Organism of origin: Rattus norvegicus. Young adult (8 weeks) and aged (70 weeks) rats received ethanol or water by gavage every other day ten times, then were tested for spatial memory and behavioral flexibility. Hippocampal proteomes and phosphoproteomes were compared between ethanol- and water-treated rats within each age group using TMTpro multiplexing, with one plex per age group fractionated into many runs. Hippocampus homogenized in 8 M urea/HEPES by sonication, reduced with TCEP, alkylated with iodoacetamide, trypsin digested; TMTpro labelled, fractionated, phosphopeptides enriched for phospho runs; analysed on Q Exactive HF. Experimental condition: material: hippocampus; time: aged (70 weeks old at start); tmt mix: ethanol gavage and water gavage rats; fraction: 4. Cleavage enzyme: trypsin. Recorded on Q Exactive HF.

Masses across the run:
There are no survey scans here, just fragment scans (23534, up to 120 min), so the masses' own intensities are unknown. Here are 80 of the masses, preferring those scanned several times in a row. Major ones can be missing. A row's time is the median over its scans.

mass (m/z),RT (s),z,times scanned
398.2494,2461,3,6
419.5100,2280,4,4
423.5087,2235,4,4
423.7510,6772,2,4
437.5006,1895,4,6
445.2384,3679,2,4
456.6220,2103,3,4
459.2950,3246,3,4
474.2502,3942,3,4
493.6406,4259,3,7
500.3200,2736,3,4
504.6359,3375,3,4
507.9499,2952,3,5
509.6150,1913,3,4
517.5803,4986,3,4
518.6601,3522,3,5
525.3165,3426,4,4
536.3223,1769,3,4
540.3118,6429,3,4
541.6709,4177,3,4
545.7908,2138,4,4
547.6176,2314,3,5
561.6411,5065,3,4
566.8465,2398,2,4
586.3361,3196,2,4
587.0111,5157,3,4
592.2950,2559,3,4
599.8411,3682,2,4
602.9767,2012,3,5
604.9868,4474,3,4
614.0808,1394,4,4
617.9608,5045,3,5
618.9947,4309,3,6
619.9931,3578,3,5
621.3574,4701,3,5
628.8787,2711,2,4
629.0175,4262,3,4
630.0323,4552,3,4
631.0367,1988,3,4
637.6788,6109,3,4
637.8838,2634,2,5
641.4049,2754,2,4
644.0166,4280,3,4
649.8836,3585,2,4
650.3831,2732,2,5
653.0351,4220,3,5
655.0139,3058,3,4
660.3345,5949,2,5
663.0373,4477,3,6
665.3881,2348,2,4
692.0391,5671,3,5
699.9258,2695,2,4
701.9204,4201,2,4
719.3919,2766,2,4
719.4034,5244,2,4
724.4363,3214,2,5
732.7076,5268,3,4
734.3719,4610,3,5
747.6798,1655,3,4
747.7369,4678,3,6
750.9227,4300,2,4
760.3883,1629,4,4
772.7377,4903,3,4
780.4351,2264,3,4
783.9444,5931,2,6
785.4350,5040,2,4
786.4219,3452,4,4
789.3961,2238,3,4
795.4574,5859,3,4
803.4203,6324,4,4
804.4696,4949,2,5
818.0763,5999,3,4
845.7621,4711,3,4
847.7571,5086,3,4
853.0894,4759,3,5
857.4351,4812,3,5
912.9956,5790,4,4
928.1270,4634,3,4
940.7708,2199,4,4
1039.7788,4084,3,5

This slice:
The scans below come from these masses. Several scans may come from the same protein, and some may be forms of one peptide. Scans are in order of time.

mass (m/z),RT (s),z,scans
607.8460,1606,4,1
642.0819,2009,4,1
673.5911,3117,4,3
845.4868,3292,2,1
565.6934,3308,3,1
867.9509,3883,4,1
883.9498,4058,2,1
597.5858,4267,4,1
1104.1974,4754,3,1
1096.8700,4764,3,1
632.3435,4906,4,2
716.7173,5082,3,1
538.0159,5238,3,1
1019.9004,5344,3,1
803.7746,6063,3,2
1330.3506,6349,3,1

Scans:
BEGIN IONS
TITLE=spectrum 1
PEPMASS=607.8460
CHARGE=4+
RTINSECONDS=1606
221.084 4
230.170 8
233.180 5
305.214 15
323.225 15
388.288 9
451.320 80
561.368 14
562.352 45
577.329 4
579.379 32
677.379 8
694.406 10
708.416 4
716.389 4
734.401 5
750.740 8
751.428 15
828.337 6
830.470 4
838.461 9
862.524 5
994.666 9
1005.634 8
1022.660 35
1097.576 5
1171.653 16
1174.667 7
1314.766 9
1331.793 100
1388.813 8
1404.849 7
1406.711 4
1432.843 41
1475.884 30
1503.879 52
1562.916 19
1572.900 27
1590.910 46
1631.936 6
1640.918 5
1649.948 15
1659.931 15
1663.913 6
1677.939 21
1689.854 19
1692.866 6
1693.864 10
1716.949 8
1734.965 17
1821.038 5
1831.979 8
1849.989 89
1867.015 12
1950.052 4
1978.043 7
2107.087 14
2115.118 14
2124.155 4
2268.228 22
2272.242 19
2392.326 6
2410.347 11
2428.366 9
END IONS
ID: [+304.2071]-RK[+304.2071]EPPDTASSGDQK[+304.2071]
ID confidence: secure
Runners-up: nothing close
Protein: [histone H3]-lysine(4) N-methyltransferase (Setd1b, A0A8I6ANV4)
Assignments:
451.320 → y1
579.379 → y2
694.406 → y3
751.428 → y4
838.461 → y5
1097.576 → y8
1406.711 → y11
1022.660 → b3
1331.793 → b6
1432.843 → b7
1503.879 → b8
1590.910 → b9
1677.939 → b10
1734.965 → b11
1849.989 → b12
1978.043 → b13
561.368 → y2-H2O
562.352 → y2-NH3
677.379 → y3-NH3
734.401 → y4-NH3
1950.052 → y13-H2O
1005.634 → b3-NH3
1314.766 → b6-NH3
708.416 → b7-NH3++
1572.900 → b9-H2O
1659.931 → b10-H2O
830.470 → b10-H2O++
1716.949 → b11-H2O
1831.979 → b12-H2O
994.666 → a3
1404.849 → a7
1475.884 → a8
1562.916 → a9
1649.948 → a10
2428.366 → prec
305.214 → tag ion

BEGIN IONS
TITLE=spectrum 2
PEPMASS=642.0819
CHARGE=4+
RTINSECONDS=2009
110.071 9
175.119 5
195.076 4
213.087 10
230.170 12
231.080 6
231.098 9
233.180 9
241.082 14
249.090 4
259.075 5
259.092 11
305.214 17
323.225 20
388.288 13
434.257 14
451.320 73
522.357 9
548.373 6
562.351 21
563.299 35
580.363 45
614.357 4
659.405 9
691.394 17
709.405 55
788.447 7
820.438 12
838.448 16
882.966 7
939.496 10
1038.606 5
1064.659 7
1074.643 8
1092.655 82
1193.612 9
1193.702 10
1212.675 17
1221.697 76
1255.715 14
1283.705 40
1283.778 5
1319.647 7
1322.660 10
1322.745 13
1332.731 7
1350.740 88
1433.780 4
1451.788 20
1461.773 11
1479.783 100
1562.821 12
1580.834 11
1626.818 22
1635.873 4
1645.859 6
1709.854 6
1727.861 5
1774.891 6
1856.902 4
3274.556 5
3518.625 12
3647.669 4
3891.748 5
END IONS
ID: [+304.2071]-EEPK[+304.2071]EEEM[+15.9949]TEEEK[+304.2071]
ID confidence: secure
Runners-up: nothing close
Protein: Transcription elongation regulator 1 (Tcerg1, A0ABK0LU61)
Assignments:
451.320 → y1
580.363 → y2
709.405 → y3
838.448 → y4
939.496 → y5
434.257 → b1
563.299 → b2
1092.655 → b4
1221.697 → b5
1350.740 → b6
1479.783 → b7
1626.818 → b8
1727.861 → b9
1856.902 → b10
562.351 → y2-H2O
691.394 → y3-H2O
820.438 → y4-H2O
1074.643 → b4-H2O
1332.731 → b6-H2O
1461.773 → b7-H2O
1562.821 → b8-CH4SO
1709.854 → b9-H2O
1064.659 → a4
1193.702 → a5
1322.745 → a6
1451.788 → a7
213.087 → internal TE-H2O
231.080 → internal M[+15.9949]T-H2O
231.098 → internal TE
241.082 → internal EE-H2O
249.090 → internal M[+15.9949]T
259.092 → internal EE
659.405 → internal EPK[+304.2071]
788.447 → internal EPK[+304.2071]E
305.214 → tag ion

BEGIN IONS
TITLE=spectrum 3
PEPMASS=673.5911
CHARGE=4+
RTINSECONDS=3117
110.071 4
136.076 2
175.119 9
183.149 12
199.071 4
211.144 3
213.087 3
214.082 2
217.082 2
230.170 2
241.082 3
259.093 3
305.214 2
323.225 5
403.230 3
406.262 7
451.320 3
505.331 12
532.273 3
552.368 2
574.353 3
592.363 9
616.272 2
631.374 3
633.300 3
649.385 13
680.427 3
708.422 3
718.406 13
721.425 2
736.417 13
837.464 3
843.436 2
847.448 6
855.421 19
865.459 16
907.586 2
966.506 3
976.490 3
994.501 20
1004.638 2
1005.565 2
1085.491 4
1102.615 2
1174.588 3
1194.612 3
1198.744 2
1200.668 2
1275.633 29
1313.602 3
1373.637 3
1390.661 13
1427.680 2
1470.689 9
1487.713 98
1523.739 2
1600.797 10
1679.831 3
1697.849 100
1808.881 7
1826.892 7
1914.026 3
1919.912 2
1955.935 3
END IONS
ID: [+304.2071]-TVSGSEEPLPDTYRPPEEVER
ID confidence: secure
Runners-up: nothing close
Protein: Opalin (Opalin, A0ABK0LHC2)
Assignments:
175.119 → y1
403.230 → y3
532.273 → y4
855.421 → y7
1174.588 → y9
1275.633 → y10
1390.661 → y11
1487.713 → y12
1600.797 → y13
1697.849 → y14
1826.892 → y15
1955.935 → y16
406.262 → b1
505.331 → b2
592.363 → b3
649.385 → b4
736.417 → b5
865.459 → b6
994.501 → b7
1373.637 → y11-NH3
1470.689 → y12-NH3
1679.831 → y14-H2O
1808.881 → y15-H2O
1085.491 → y19-NH3++
574.353 → b3-H2O
631.374 → b4-H2O
718.406 → b5-H2O
847.448 → b6-H2O
976.490 → b7-H2O
708.422 → a5
837.464 → a6
966.506 → a7
183.149 → internal PL-CO
199.071 → internal SE-H2O
211.144 → internal PL
213.087 → internal PD
217.082 → internal SE
241.082 → internal EE-H2O
259.093 → internal EE
633.300 → internal PDTYR
136.076 → immonium Y
305.214 → tag ion

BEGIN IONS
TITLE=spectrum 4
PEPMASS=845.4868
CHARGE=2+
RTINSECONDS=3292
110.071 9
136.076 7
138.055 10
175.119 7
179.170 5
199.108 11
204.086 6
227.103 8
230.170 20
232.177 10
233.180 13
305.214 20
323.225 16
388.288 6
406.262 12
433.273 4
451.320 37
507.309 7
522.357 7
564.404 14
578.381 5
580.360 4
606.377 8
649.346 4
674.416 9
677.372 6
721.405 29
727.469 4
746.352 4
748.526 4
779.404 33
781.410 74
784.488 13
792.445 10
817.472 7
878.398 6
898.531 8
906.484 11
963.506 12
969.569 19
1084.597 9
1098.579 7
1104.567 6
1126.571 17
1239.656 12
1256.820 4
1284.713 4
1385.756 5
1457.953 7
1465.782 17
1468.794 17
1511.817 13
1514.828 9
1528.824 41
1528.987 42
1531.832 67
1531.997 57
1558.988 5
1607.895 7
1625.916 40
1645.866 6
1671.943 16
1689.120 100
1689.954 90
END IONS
ID: [+304.2071]-TTVDANGYLK[+304.2071]
ID confidence: secure
Runners-up: nothing close
Protein: T-cell immunomodulatory protein (Itfg1, Q8R4E1)
Assignments:
451.320 → y1
564.404 → y2
727.469 → y3
784.488 → y4
898.531 → y5
969.569 → y6
1084.597 → y7
1284.713 → y9
406.262 → b1
507.309 → b2
606.377 → b3
721.405 → b4
792.445 → b5
906.484 → b6
963.506 → b7
1126.571 → b8
1239.656 → b9
578.381 → a3
1098.579 → a8
136.076 → immonium Y
305.214 → tag ion

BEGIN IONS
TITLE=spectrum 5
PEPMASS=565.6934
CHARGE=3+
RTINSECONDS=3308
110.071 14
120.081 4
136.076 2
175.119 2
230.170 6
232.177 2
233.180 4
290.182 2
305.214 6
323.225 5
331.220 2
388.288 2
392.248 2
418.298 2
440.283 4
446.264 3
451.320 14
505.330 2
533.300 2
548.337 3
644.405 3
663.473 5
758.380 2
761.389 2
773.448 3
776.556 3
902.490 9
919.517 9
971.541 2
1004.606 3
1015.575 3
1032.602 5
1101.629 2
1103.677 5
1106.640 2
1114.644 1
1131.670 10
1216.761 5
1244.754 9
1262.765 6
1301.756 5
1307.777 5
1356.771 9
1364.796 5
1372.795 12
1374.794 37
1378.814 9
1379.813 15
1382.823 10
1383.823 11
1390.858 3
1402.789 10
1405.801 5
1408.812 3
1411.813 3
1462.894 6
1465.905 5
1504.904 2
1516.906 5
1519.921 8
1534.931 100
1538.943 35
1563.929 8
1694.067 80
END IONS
ID: [+304.2071]-SIREEIVLK[+304.2071]
ID confidence: probable
Runners-up: nothing close
Protein: AP-2 complex subunit alpha-2 (Ap2a2, P18484)
Assignments:
451.320 → y1
663.473 → y3
776.556 → y4
392.248 → b1
505.330 → b2
331.220 → b3++
919.517 → b5
1032.602 → b6
1131.670 → b7
1244.754 → b8
644.405 → b3-NH3
773.448 → b4-NH3
902.490 → b5-NH3
1015.575 → b6-NH3
1114.644 → b7-NH3
1004.606 → a6
1103.677 → a7
1216.761 → a8
305.214 → tag ion

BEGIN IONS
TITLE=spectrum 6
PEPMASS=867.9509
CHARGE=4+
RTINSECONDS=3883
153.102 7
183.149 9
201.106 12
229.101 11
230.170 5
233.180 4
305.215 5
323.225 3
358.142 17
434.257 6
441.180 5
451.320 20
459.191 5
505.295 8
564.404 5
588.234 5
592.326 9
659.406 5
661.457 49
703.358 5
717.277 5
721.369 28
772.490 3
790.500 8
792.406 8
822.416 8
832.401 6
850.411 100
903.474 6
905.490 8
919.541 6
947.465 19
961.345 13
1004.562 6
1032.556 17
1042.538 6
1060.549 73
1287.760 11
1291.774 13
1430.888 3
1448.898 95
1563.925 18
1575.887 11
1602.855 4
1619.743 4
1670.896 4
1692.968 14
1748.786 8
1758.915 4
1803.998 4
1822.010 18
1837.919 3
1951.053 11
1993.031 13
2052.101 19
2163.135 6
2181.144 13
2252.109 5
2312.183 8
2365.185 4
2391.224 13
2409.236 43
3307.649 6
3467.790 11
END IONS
ID: [+304.2071]-EASEEPLPMETEEEDPK[+304.2071]EEPIK[+304.2071]
ID confidence: secure
Runners-up: nothing close
Protein: Transcription elongation regulator 1 (Tcerg1, A0ABK0LU61)
Assignments:
451.320 → y1
564.404 → y2
661.457 → y3
790.500 → y4
919.541 → y5
1448.898 → y7
1563.925 → y8
1692.968 → y9
1822.010 → y10
1951.053 → y11
2052.101 → y12
2181.144 → y13
2312.183 → y14
2409.236 → y15
434.257 → b1
505.295 → b2
592.326 → b3
721.369 → b4
850.411 → b5
947.465 → b6
1060.549 → b7
772.490 → y4-H2O
1430.888 → y7-H2O
1803.998 → y10-H2O
2163.135 → y13-H2O
2391.224 → y15-H2O
703.358 → b4-H2O
832.401 → b5-H2O
1042.538 → b7-H2O
822.416 → a5
1032.556 → a7
201.106 → internal PM-CO
229.101 → internal PM
358.142 → internal PME
459.191 → internal PMET
588.234 → internal PMETE
659.406 → internal PK[+304.2071]E
717.277 → internal PMETEE
305.215 → tag ion

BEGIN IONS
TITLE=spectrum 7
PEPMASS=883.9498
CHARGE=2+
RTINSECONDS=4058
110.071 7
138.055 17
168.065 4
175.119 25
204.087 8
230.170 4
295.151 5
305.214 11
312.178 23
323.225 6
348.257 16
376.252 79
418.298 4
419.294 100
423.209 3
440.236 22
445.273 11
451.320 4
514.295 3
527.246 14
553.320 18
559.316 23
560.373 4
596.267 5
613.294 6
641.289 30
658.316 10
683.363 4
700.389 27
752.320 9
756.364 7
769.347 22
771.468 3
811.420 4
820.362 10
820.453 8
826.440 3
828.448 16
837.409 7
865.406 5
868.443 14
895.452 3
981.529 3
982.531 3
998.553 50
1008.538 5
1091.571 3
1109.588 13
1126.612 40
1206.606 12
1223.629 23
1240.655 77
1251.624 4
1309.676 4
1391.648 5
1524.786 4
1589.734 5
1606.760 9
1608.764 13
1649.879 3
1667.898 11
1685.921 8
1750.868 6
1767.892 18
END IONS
ID: [+304.2071]-AC[+47.9847]NQLGQFLQHR
ID confidence: probable
Runners-up: nothing close
Protein: AP-2 complex subunit alpha-2 (Ap2a2, P18484)
Assignments:
175.119 → y1
312.178 → y2
440.236 → y3
553.320 → y4
700.389 → y5
828.448 → y6
998.553 → y8
1126.612 → y9
1240.655 → y10
1391.648 → y11
376.252 → b1
527.246 → b2
641.289 → b3
769.347 → b4
295.151 → y2-NH3
423.209 → y3-NH3
683.363 → y5-NH3
811.420 → y6-NH3
868.443 → y7-NH3
981.529 → y8-NH3
1109.588 → y9-NH3
1223.629 → y10-NH3
752.320 → b4-NH3
865.406 → b5-NH3
348.257 → a1
613.294 → a3
110.071 → immonium H
305.214 → tag ion
982.531 → y8-NH3 isotope

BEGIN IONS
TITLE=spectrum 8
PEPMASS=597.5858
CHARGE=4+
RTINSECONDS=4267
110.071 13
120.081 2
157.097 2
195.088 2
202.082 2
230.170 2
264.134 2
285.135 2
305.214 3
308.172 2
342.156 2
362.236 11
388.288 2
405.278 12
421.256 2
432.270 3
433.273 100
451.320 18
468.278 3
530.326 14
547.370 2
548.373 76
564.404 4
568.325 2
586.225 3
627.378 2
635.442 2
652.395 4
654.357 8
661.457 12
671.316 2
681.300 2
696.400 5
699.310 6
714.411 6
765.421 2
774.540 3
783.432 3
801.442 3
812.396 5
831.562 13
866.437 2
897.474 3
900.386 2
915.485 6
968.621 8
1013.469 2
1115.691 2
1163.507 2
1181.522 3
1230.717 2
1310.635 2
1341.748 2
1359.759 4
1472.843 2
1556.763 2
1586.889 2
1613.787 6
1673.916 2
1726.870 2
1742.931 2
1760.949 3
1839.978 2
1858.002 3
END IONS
ID: [+304.2071]-GAPPSSNIEDFHGLLPK[+304.2071]
ID confidence: secure
Runners-up: nothing close
Protein: Matrin-3 (Matr3, P43244)
Assignments:
451.320 → y1
548.373 → y2
661.457 → y3
774.540 → y4
831.562 → y5
968.621 → y6
1115.691 → y7
1230.717 → y8
1359.759 → y9
1472.843 → y10
1586.889 → y11
1673.916 → y12
1760.949 → y13
1858.002 → y14
362.236 → b1
433.273 → b2
530.326 → b3
627.378 → b4
714.411 → b5
801.442 → b6
915.485 → b7
1556.763 → b12
1613.787 → b13
1726.870 → b14
1341.748 → y9-H2O
1742.931 → y13-H2O
696.400 → b5-H2O
783.432 → b6-H2O
897.474 → b7-H2O
405.278 → a2
195.088 → internal HG
202.082 → internal SN
285.135 → internal FH
308.172 → internal HGL
342.156 → internal FHG
421.256 → internal HGLL
110.071 → immonium H
120.081 → immonium F
305.214 → tag ion

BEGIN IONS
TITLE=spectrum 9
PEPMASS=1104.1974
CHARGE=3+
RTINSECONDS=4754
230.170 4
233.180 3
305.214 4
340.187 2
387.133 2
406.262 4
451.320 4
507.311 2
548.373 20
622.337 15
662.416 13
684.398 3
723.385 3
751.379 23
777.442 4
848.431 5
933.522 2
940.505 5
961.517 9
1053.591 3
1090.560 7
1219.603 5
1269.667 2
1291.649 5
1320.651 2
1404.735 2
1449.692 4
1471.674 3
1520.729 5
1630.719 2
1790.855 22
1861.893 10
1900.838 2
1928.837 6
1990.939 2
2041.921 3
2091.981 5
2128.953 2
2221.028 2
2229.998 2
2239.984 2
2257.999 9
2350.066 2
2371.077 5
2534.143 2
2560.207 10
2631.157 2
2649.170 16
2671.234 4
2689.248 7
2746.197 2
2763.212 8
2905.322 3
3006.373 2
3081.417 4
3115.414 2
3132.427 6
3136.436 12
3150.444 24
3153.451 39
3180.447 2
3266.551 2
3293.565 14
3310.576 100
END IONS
ID: [+304.2071]-TTDEPIEETEAPC[+57.0215]EISELYDNPK[+304.2071] with a sodium ion in place of a proton (+21.982 Da) (unlocalised)
ID confidence: probable
Runners-up: nothing close
Protein: Opalin (Opalin, A0ABK0LHC2)
Assignments:
451.320 → y1
548.373 → y2
662.416 → y3
777.442 → y4
940.505 → y5
1053.591 → y6
1269.667 → y8
1790.855 → y12
1861.893 → y13
1990.939 → y14
2091.981 → y15
2221.028 → y16
2350.066 → y17
2560.207 → y19
2689.248 → y20
2905.322 → y22
406.262 → b1
507.311 → b2
622.337 → b3
751.379 → b4
848.431 → b5
961.517 → b6
1090.560 → b7
1219.603 → b8
1320.651 → b9
1449.692 → b10
1520.729 → b11
1928.837 → b14
2041.921 → b15
2128.953 → b16
2257.999 → b17
2371.077 → b18
2534.143 → b19
2649.170 → b20
2763.212 → b21
2671.234 → y20-H2O
2239.984 → b17-H2O
2631.157 → b20-H2O
2746.197 → b21-NH3
723.385 → a4
933.522 → a6
1900.838 → a14
2229.998 → a17
3310.576 → prec
340.187 → internal EPI
305.214 → tag ion

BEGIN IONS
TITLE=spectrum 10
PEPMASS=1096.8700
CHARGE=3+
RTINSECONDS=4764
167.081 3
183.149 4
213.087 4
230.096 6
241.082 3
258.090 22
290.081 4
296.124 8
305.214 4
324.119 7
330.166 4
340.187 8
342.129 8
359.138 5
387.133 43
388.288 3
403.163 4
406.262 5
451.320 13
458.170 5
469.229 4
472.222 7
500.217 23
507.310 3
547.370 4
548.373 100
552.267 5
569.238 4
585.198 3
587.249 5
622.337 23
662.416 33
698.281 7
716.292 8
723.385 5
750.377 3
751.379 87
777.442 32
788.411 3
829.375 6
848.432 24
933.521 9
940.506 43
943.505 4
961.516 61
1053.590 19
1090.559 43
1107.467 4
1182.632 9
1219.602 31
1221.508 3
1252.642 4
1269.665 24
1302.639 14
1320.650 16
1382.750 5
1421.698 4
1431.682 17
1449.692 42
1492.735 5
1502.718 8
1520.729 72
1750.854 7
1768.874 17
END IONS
Relative to scan 9, this peptide measures about 21.98 Da lighter. The peaks in common include scan 9's b11, y1, y2, y3, y4, y5, y6 and y8. Shifted by that mass: that scan's y12 to 1768.874.
ID: [+304.2071]-TTDEPIEETEAPC[+57.0215]EISELYDNPK[+304.2071]
ID confidence: secure
Runners-up: nothing close
Protein: Opalin (Opalin, A0ABK0LHC2)
Assignments:
451.320 → y1
548.373 → y2
662.416 → y3
777.442 → y4
940.506 → y5
1053.590 → y6
1182.632 → y7
1269.665 → y8
1382.750 → y9
1768.874 → y12
406.262 → b1
507.310 → b2
622.337 → b3
751.379 → b4
848.432 → b5
961.516 → b6
1090.559 → b7
1219.602 → b8
1320.650 → b9
1449.692 → b10
1520.729 → b11
1252.642 → y8-NH3
1750.854 → y12-H2O
943.505 → b6-H2O
1302.639 → b9-H2O
1431.682 → b10-H2O
1502.718 → b11-H2O
723.385 → a4
933.521 → a6
1421.698 → a10
1492.735 → a11
230.096 → internal PC[+57.0215]-CO
258.090 → internal PC[+57.0215]
290.081 → internal C[+57.0215]E
324.119 → internal DEP-H2O
330.166 → internal EIS
340.187 → internal EPI
342.129 → internal DEP
387.133 → internal PC[+57.0215]E
403.163 → internal C[+57.0215]EI
458.170 → internal EAPC[+57.0215]
469.229 → internal EPIE
500.217 → internal PC[+57.0215]EI
587.249 → internal PC[+57.0215]EIS
716.292 → internal PC[+57.0215]EISE
305.214 → tag ion

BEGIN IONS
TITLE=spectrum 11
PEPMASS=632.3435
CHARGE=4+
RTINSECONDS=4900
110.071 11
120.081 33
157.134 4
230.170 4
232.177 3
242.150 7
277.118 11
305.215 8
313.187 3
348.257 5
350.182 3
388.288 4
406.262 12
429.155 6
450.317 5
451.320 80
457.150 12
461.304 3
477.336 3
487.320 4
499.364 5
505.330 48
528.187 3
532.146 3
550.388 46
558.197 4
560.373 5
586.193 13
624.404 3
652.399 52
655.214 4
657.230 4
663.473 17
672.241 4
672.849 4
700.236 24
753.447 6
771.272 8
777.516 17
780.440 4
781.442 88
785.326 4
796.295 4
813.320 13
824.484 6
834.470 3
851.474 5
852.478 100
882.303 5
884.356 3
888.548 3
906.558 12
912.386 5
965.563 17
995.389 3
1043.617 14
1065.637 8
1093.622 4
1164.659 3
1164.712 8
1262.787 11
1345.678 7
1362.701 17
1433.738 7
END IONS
ID: [+304.2071]-TVFEALQAPAC[+47.9847]HENLVK[+304.2071]
ID confidence: probable
Runners-up: nothing close
Protein: AP-2 complex subunit alpha-2 (Ap2a2, P18484)
Assignments:
451.320 → y1
550.388 → y2
663.473 → y3
777.516 → y4
906.558 → y5
1043.617 → y6
1362.701 → y9
1433.738 → y10
406.262 → b1
505.330 → b2
652.399 → b3
781.442 → b4
852.478 → b5
965.563 → b6
1093.622 → b7
1164.659 → b8
888.548 → y5-H2O
1345.678 → y9-NH3
672.849 → y9-H2O++
487.320 → b2-H2O
834.470 → b5-H2O
477.336 → a2
624.404 → a3
753.447 → a4
824.484 → a5
242.150 → internal LQ
277.118 → internal FE
313.187 → internal ALQ
457.150 → internal PAC[+47.9847]H
532.146 → internal C[+47.9847]HEN
586.193 → internal PAC[+47.9847]HE
700.236 → internal PAC[+47.9847]HEN
110.071 → immonium H
120.081 → immonium F
305.215 → tag ion

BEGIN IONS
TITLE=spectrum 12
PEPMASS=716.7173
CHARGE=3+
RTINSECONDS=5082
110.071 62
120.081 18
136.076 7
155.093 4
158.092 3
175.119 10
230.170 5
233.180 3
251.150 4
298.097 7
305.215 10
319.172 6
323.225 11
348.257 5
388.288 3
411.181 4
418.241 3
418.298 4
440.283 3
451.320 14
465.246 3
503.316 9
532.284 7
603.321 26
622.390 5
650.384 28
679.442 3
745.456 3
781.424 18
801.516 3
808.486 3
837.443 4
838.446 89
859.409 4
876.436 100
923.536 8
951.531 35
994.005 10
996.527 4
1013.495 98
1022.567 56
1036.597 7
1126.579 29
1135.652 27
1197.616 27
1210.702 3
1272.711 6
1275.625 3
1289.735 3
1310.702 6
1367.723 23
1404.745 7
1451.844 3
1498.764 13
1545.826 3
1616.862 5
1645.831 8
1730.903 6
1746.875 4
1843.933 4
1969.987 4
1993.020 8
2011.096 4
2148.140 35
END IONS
ID: [+304.2071]-PTFMGLALHC[+57.0215]IANVGSR
ID confidence: secure
Runners-up: nothing close
Protein: AP-2 complex subunit alpha-2 (Ap2a2, P18484)
Assignments:
175.119 → y1
319.172 → y3
418.241 → y4
532.284 → y5
603.321 → y6
876.436 → y8
1013.495 → y9
1126.579 → y10
1197.616 → y11
1310.702 → y12
1367.723 → y13
1498.764 → y14
1645.831 → y15
1746.875 → y16
503.316 → b2
650.384 → b3
781.424 → b4
838.446 → b5
951.531 → b6
1022.567 → b7
1135.652 → b8
1272.711 → b9
1545.826 → b11
1616.862 → b12
1730.903 → b13
158.092 → y1-NH3
859.409 → y8-NH3
622.390 → a3
923.536 → a6
2148.140 → prec
251.150 → internal LH
298.097 → internal HC[+57.0215]
411.181 → internal LHC[+57.0215]
110.071 → immonium H
120.081 → immonium F
305.215 → tag ion

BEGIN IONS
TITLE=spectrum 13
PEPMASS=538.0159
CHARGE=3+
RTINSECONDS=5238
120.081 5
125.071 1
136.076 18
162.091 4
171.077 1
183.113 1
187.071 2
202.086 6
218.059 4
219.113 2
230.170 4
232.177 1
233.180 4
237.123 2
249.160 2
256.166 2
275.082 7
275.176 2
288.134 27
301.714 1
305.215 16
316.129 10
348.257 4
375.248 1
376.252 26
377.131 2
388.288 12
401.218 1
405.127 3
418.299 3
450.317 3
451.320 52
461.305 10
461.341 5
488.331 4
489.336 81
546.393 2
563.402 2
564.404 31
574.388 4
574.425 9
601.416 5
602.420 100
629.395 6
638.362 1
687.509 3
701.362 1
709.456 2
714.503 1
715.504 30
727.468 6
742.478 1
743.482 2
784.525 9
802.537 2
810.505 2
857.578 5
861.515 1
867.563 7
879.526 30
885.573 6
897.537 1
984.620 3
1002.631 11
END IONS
ID: [+304.2071]-ALLLST[-18.0106]YIK[+304.2071]
ID confidence: probable
Runners-up: nothing close
Protein: AP-2 complex subunit alpha-2 (Ap2a2, P18484)
Assignments:
451.320 → y1
564.404 → y2
727.468 → y3
810.505 → y4
897.537 → y5
376.252 → b1
489.336 → b2
602.420 → b3
715.504 → b4
802.537 → b5
885.573 → b6
546.393 → y2-H2O
709.456 → y3-H2O
879.526 → y5-H2O
784.525 → b5-H2O
867.563 → b6-H2O
348.257 → a1
461.341 → a2
574.425 → a3
687.509 → a4
857.578 → a6
171.077 → internal ST[-18.0106]
136.076 → immonium Y
305.215 → tag ion

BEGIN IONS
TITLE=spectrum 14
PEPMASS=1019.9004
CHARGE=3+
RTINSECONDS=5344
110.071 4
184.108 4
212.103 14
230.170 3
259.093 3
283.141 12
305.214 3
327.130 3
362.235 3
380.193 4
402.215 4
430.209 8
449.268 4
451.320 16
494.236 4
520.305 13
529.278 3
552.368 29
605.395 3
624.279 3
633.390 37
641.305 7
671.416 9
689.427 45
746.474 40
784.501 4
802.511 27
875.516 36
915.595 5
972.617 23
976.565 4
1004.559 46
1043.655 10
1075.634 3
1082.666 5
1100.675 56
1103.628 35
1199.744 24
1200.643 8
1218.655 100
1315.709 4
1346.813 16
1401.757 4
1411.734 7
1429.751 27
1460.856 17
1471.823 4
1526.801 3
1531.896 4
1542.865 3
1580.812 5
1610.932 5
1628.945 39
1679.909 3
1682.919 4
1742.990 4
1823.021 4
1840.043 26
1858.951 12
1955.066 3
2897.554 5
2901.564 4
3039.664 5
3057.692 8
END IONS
ID: [+304.2071]-GSALLEEVDPNPANFVGAGIIHTK[+304.2071]
ID confidence: secure
Runners-up: nothing close
Protein: AP-2 complex subunit alpha-2 (Ap2a2, P18484)
Assignments:
451.320 → y1
552.368 → y2
689.427 → y3
802.511 → y4
915.595 → y5
972.617 → y6
1043.655 → y7
1100.675 → y8
1199.744 → y9
1346.813 → y10
1460.856 → y11
1531.896 → y12
1628.945 → y13
1742.990 → y14
1840.043 → y15
1955.066 → y16
362.235 → b1
449.268 → b2
520.305 → b3
633.390 → b4
746.474 → b5
875.516 → b6
1004.559 → b7
1103.628 → b8
1218.655 → b9
1315.709 → b10
1429.751 → b11
1526.801 → b12
1858.951 → b15
671.416 → y3-H2O
784.501 → y4-H2O
1082.666 → y8-H2O
1610.932 → y13-H2O
1823.021 → y15-NH3
1200.643 → b9-H2O
1411.734 → b11-H2O
1580.812 → b13-NH3
605.395 → a4
976.565 → a7
1075.634 → a8
1401.757 → a11
3057.692 → prec
184.108 → internal PN-CO
212.103 → internal PN
259.093 → internal EE
283.141 → internal NPA
327.130 → internal DPN
380.193 → internal PNPA
430.209 → internal PANF
494.236 → internal PNPAN
529.278 → internal PANFV
641.305 → internal PNPANF
110.071 → immonium H
305.214 → tag ion

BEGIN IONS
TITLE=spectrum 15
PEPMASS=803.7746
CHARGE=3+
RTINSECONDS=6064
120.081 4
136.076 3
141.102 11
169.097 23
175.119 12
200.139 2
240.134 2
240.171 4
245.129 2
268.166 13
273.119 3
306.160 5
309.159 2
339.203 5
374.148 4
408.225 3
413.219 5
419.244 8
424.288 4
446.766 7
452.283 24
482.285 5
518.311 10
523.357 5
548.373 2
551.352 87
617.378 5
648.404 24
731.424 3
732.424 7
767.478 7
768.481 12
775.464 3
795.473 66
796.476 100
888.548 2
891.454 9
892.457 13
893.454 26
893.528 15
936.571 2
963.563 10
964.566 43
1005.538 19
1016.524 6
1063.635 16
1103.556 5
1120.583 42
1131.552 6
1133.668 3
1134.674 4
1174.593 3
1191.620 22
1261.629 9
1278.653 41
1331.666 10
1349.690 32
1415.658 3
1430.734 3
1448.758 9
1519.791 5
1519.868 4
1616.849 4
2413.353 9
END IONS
ID: [+304.2071]-FVPFPAVASANIC[+57.0215]NVVLMR
ID confidence: secure
Runners-up: nothing close
Protein: Sideroflexin-5 (Sfxn5, Q8CFD0)
Assignments:
175.119 → y1
306.160 → y2
419.244 → y3
518.311 → y4
617.378 → y5
731.424 → y6
891.454 → y7
452.283 → b1
551.352 → b2
648.404 → b3
795.473 → b4
963.563 → b6
1133.668 → b8
424.288 → a1
523.357 → a2
767.478 → a4
268.166 → internal PAV
273.119 → internal SAN
339.203 → internal PAVA
374.148 → internal C[+57.0215]NV
413.219 → internal PFPA
120.081 → immonium F
1134.674 → b8 isotope

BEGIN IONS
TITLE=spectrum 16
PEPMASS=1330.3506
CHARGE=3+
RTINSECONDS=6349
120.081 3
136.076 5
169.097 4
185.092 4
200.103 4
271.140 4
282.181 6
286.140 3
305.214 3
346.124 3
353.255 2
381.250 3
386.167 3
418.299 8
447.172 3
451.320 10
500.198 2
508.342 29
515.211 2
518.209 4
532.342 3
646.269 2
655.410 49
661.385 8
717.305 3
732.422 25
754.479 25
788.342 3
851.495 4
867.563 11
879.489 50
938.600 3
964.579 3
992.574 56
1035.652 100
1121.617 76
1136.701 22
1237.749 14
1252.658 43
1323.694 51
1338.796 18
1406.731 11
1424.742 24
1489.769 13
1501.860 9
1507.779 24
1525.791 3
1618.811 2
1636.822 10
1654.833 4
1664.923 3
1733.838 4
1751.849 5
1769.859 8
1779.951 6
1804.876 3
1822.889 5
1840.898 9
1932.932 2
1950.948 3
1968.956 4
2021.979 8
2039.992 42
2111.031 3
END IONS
ID: [+304.2071]-INEAFIEMATTEDAQAAVDYYTTTPALVFGK[+304.2071]
ID confidence: secure
Runners-up: nothing close
Protein: Matrin-3 (Matr3, P43244)
Assignments:
451.320 → y1
508.342 → y2
655.410 → y3
754.479 → y4
867.563 → y5
938.600 → y6
1035.652 → y7
1136.701 → y8
1237.749 → y9
1338.796 → y10
1501.860 → y11
1664.923 → y12
1779.951 → y13
418.299 → b1
532.342 → b2
661.385 → b3
732.422 → b4
879.489 → b5
992.574 → b6
1121.617 → b7
1252.658 → b8
1323.694 → b9
1424.742 → b10
1525.791 → b11
1654.833 → b12
1769.859 → b13
1840.898 → b14
1968.956 → b15
2039.992 → b16
2111.031 → b17
1406.731 → b10-H2O
1507.779 → b11-H2O
1636.822 → b12-H2O
1751.849 → b13-H2O
1822.889 → b14-H2O
1950.948 → b15-H2O
2021.979 → b16-H2O
851.495 → a5
964.579 → a6
169.097 → internal PA
200.103 → internal AQ
271.140 → internal AQA
282.181 → internal PAL
286.140 → internal AVD
346.124 → internal TED
381.250 → internal PALV
386.167 → internal DAQA
447.172 → internal TTED
120.081 → immonium F
136.076 → immonium Y
305.214 → tag ion

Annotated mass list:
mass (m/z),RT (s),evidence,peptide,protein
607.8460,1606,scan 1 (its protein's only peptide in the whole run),[+304.2071]-RK[+304.2071]EPPDTASSGDQK[+304.2071],Setd1b (rests on one peptide)
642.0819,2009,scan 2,[+304.2071]-EEPK[+304.2071]EEEM[+15.9949]TEEEK[+304.2071],Tcerg1
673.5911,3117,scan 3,[+304.2071]-TVSGSEEPLPDTYRPPEEVER,Opalin
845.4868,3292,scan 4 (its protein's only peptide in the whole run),[+304.2071]-TTVDANGYLK[+304.2071],Itfg1 (rests on one peptide)
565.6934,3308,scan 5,[+304.2071]-SIREEIVLK[+304.2071],Ap2a2
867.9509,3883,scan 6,[+304.2071]-EASEEPLPMETEEEDPK[+304.2071]EEPIK[+304.2071],Tcerg1
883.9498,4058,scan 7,[+304.2071]-AC[+47.9847]NQLGQFLQHR,Ap2a2
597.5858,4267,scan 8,[+304.2071]-GAPPSSNIEDFHGLLPK[+304.2071],Matr3
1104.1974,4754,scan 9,"[+304.2071]-TTDEPIEETEAPC[+57.0215]EISELYDNPK[+304.2071] plus a sodium ion in place of a proton (+21.982 Da), site not determined",Opalin
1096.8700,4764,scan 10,[+304.2071]-TTDEPIEETEAPC[+57.0215]EISELYDNPK[+304.2071],Opalin
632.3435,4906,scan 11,[+304.2071]-TVFEALQAPAC[+47.9847]HENLVK[+304.2071],Ap2a2
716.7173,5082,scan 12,[+304.2071]-PTFMGLALHC[+57.0215]IANVGSR,Ap2a2
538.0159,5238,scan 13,[+304.2071]-ALLLST[-18.0106]YIK[+304.2071],Ap2a2
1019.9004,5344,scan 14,[+304.2071]-GSALLEEVDPNPANFVGAGIIHTK[+304.2071],Ap2a2
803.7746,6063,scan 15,[+304.2071]-FVPFPAVASANIC[+57.0215]NVVLMR,Sfxn5
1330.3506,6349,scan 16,[+304.2071]-INEAFIEMATTEDAQAAVDYYTTTPALVFGK[+304.2071],Matr3

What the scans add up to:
- Scans 2 and 6: 2 peptides of Transcription elongation regulator 1 (Tcerg1, A0ABK0LU61). These scans cover residues 490-511 and 515-527 of its 1109 residues.
- Scans 3, 9 and 10: 2 peptides of Opalin (Opalin, A0ABK0LHC2). These scans cover residues 107-129 and 156-176 of its 190 residues.
- Scans 5, 7, 11, 12, 13 and 14: 6 peptides of AP-2 complex subunit alpha-2 (Ap2a2, P18484). These scans cover residues 125-141, 329-340, 418-426, 481-497, 538-546 and 873-896 of its 938 residues.
- Scans 8 and 16: 2 peptides of Matrin-3 (Matr3, P43244). These scans cover residues 271-287 and 434-464 of its 845 residues.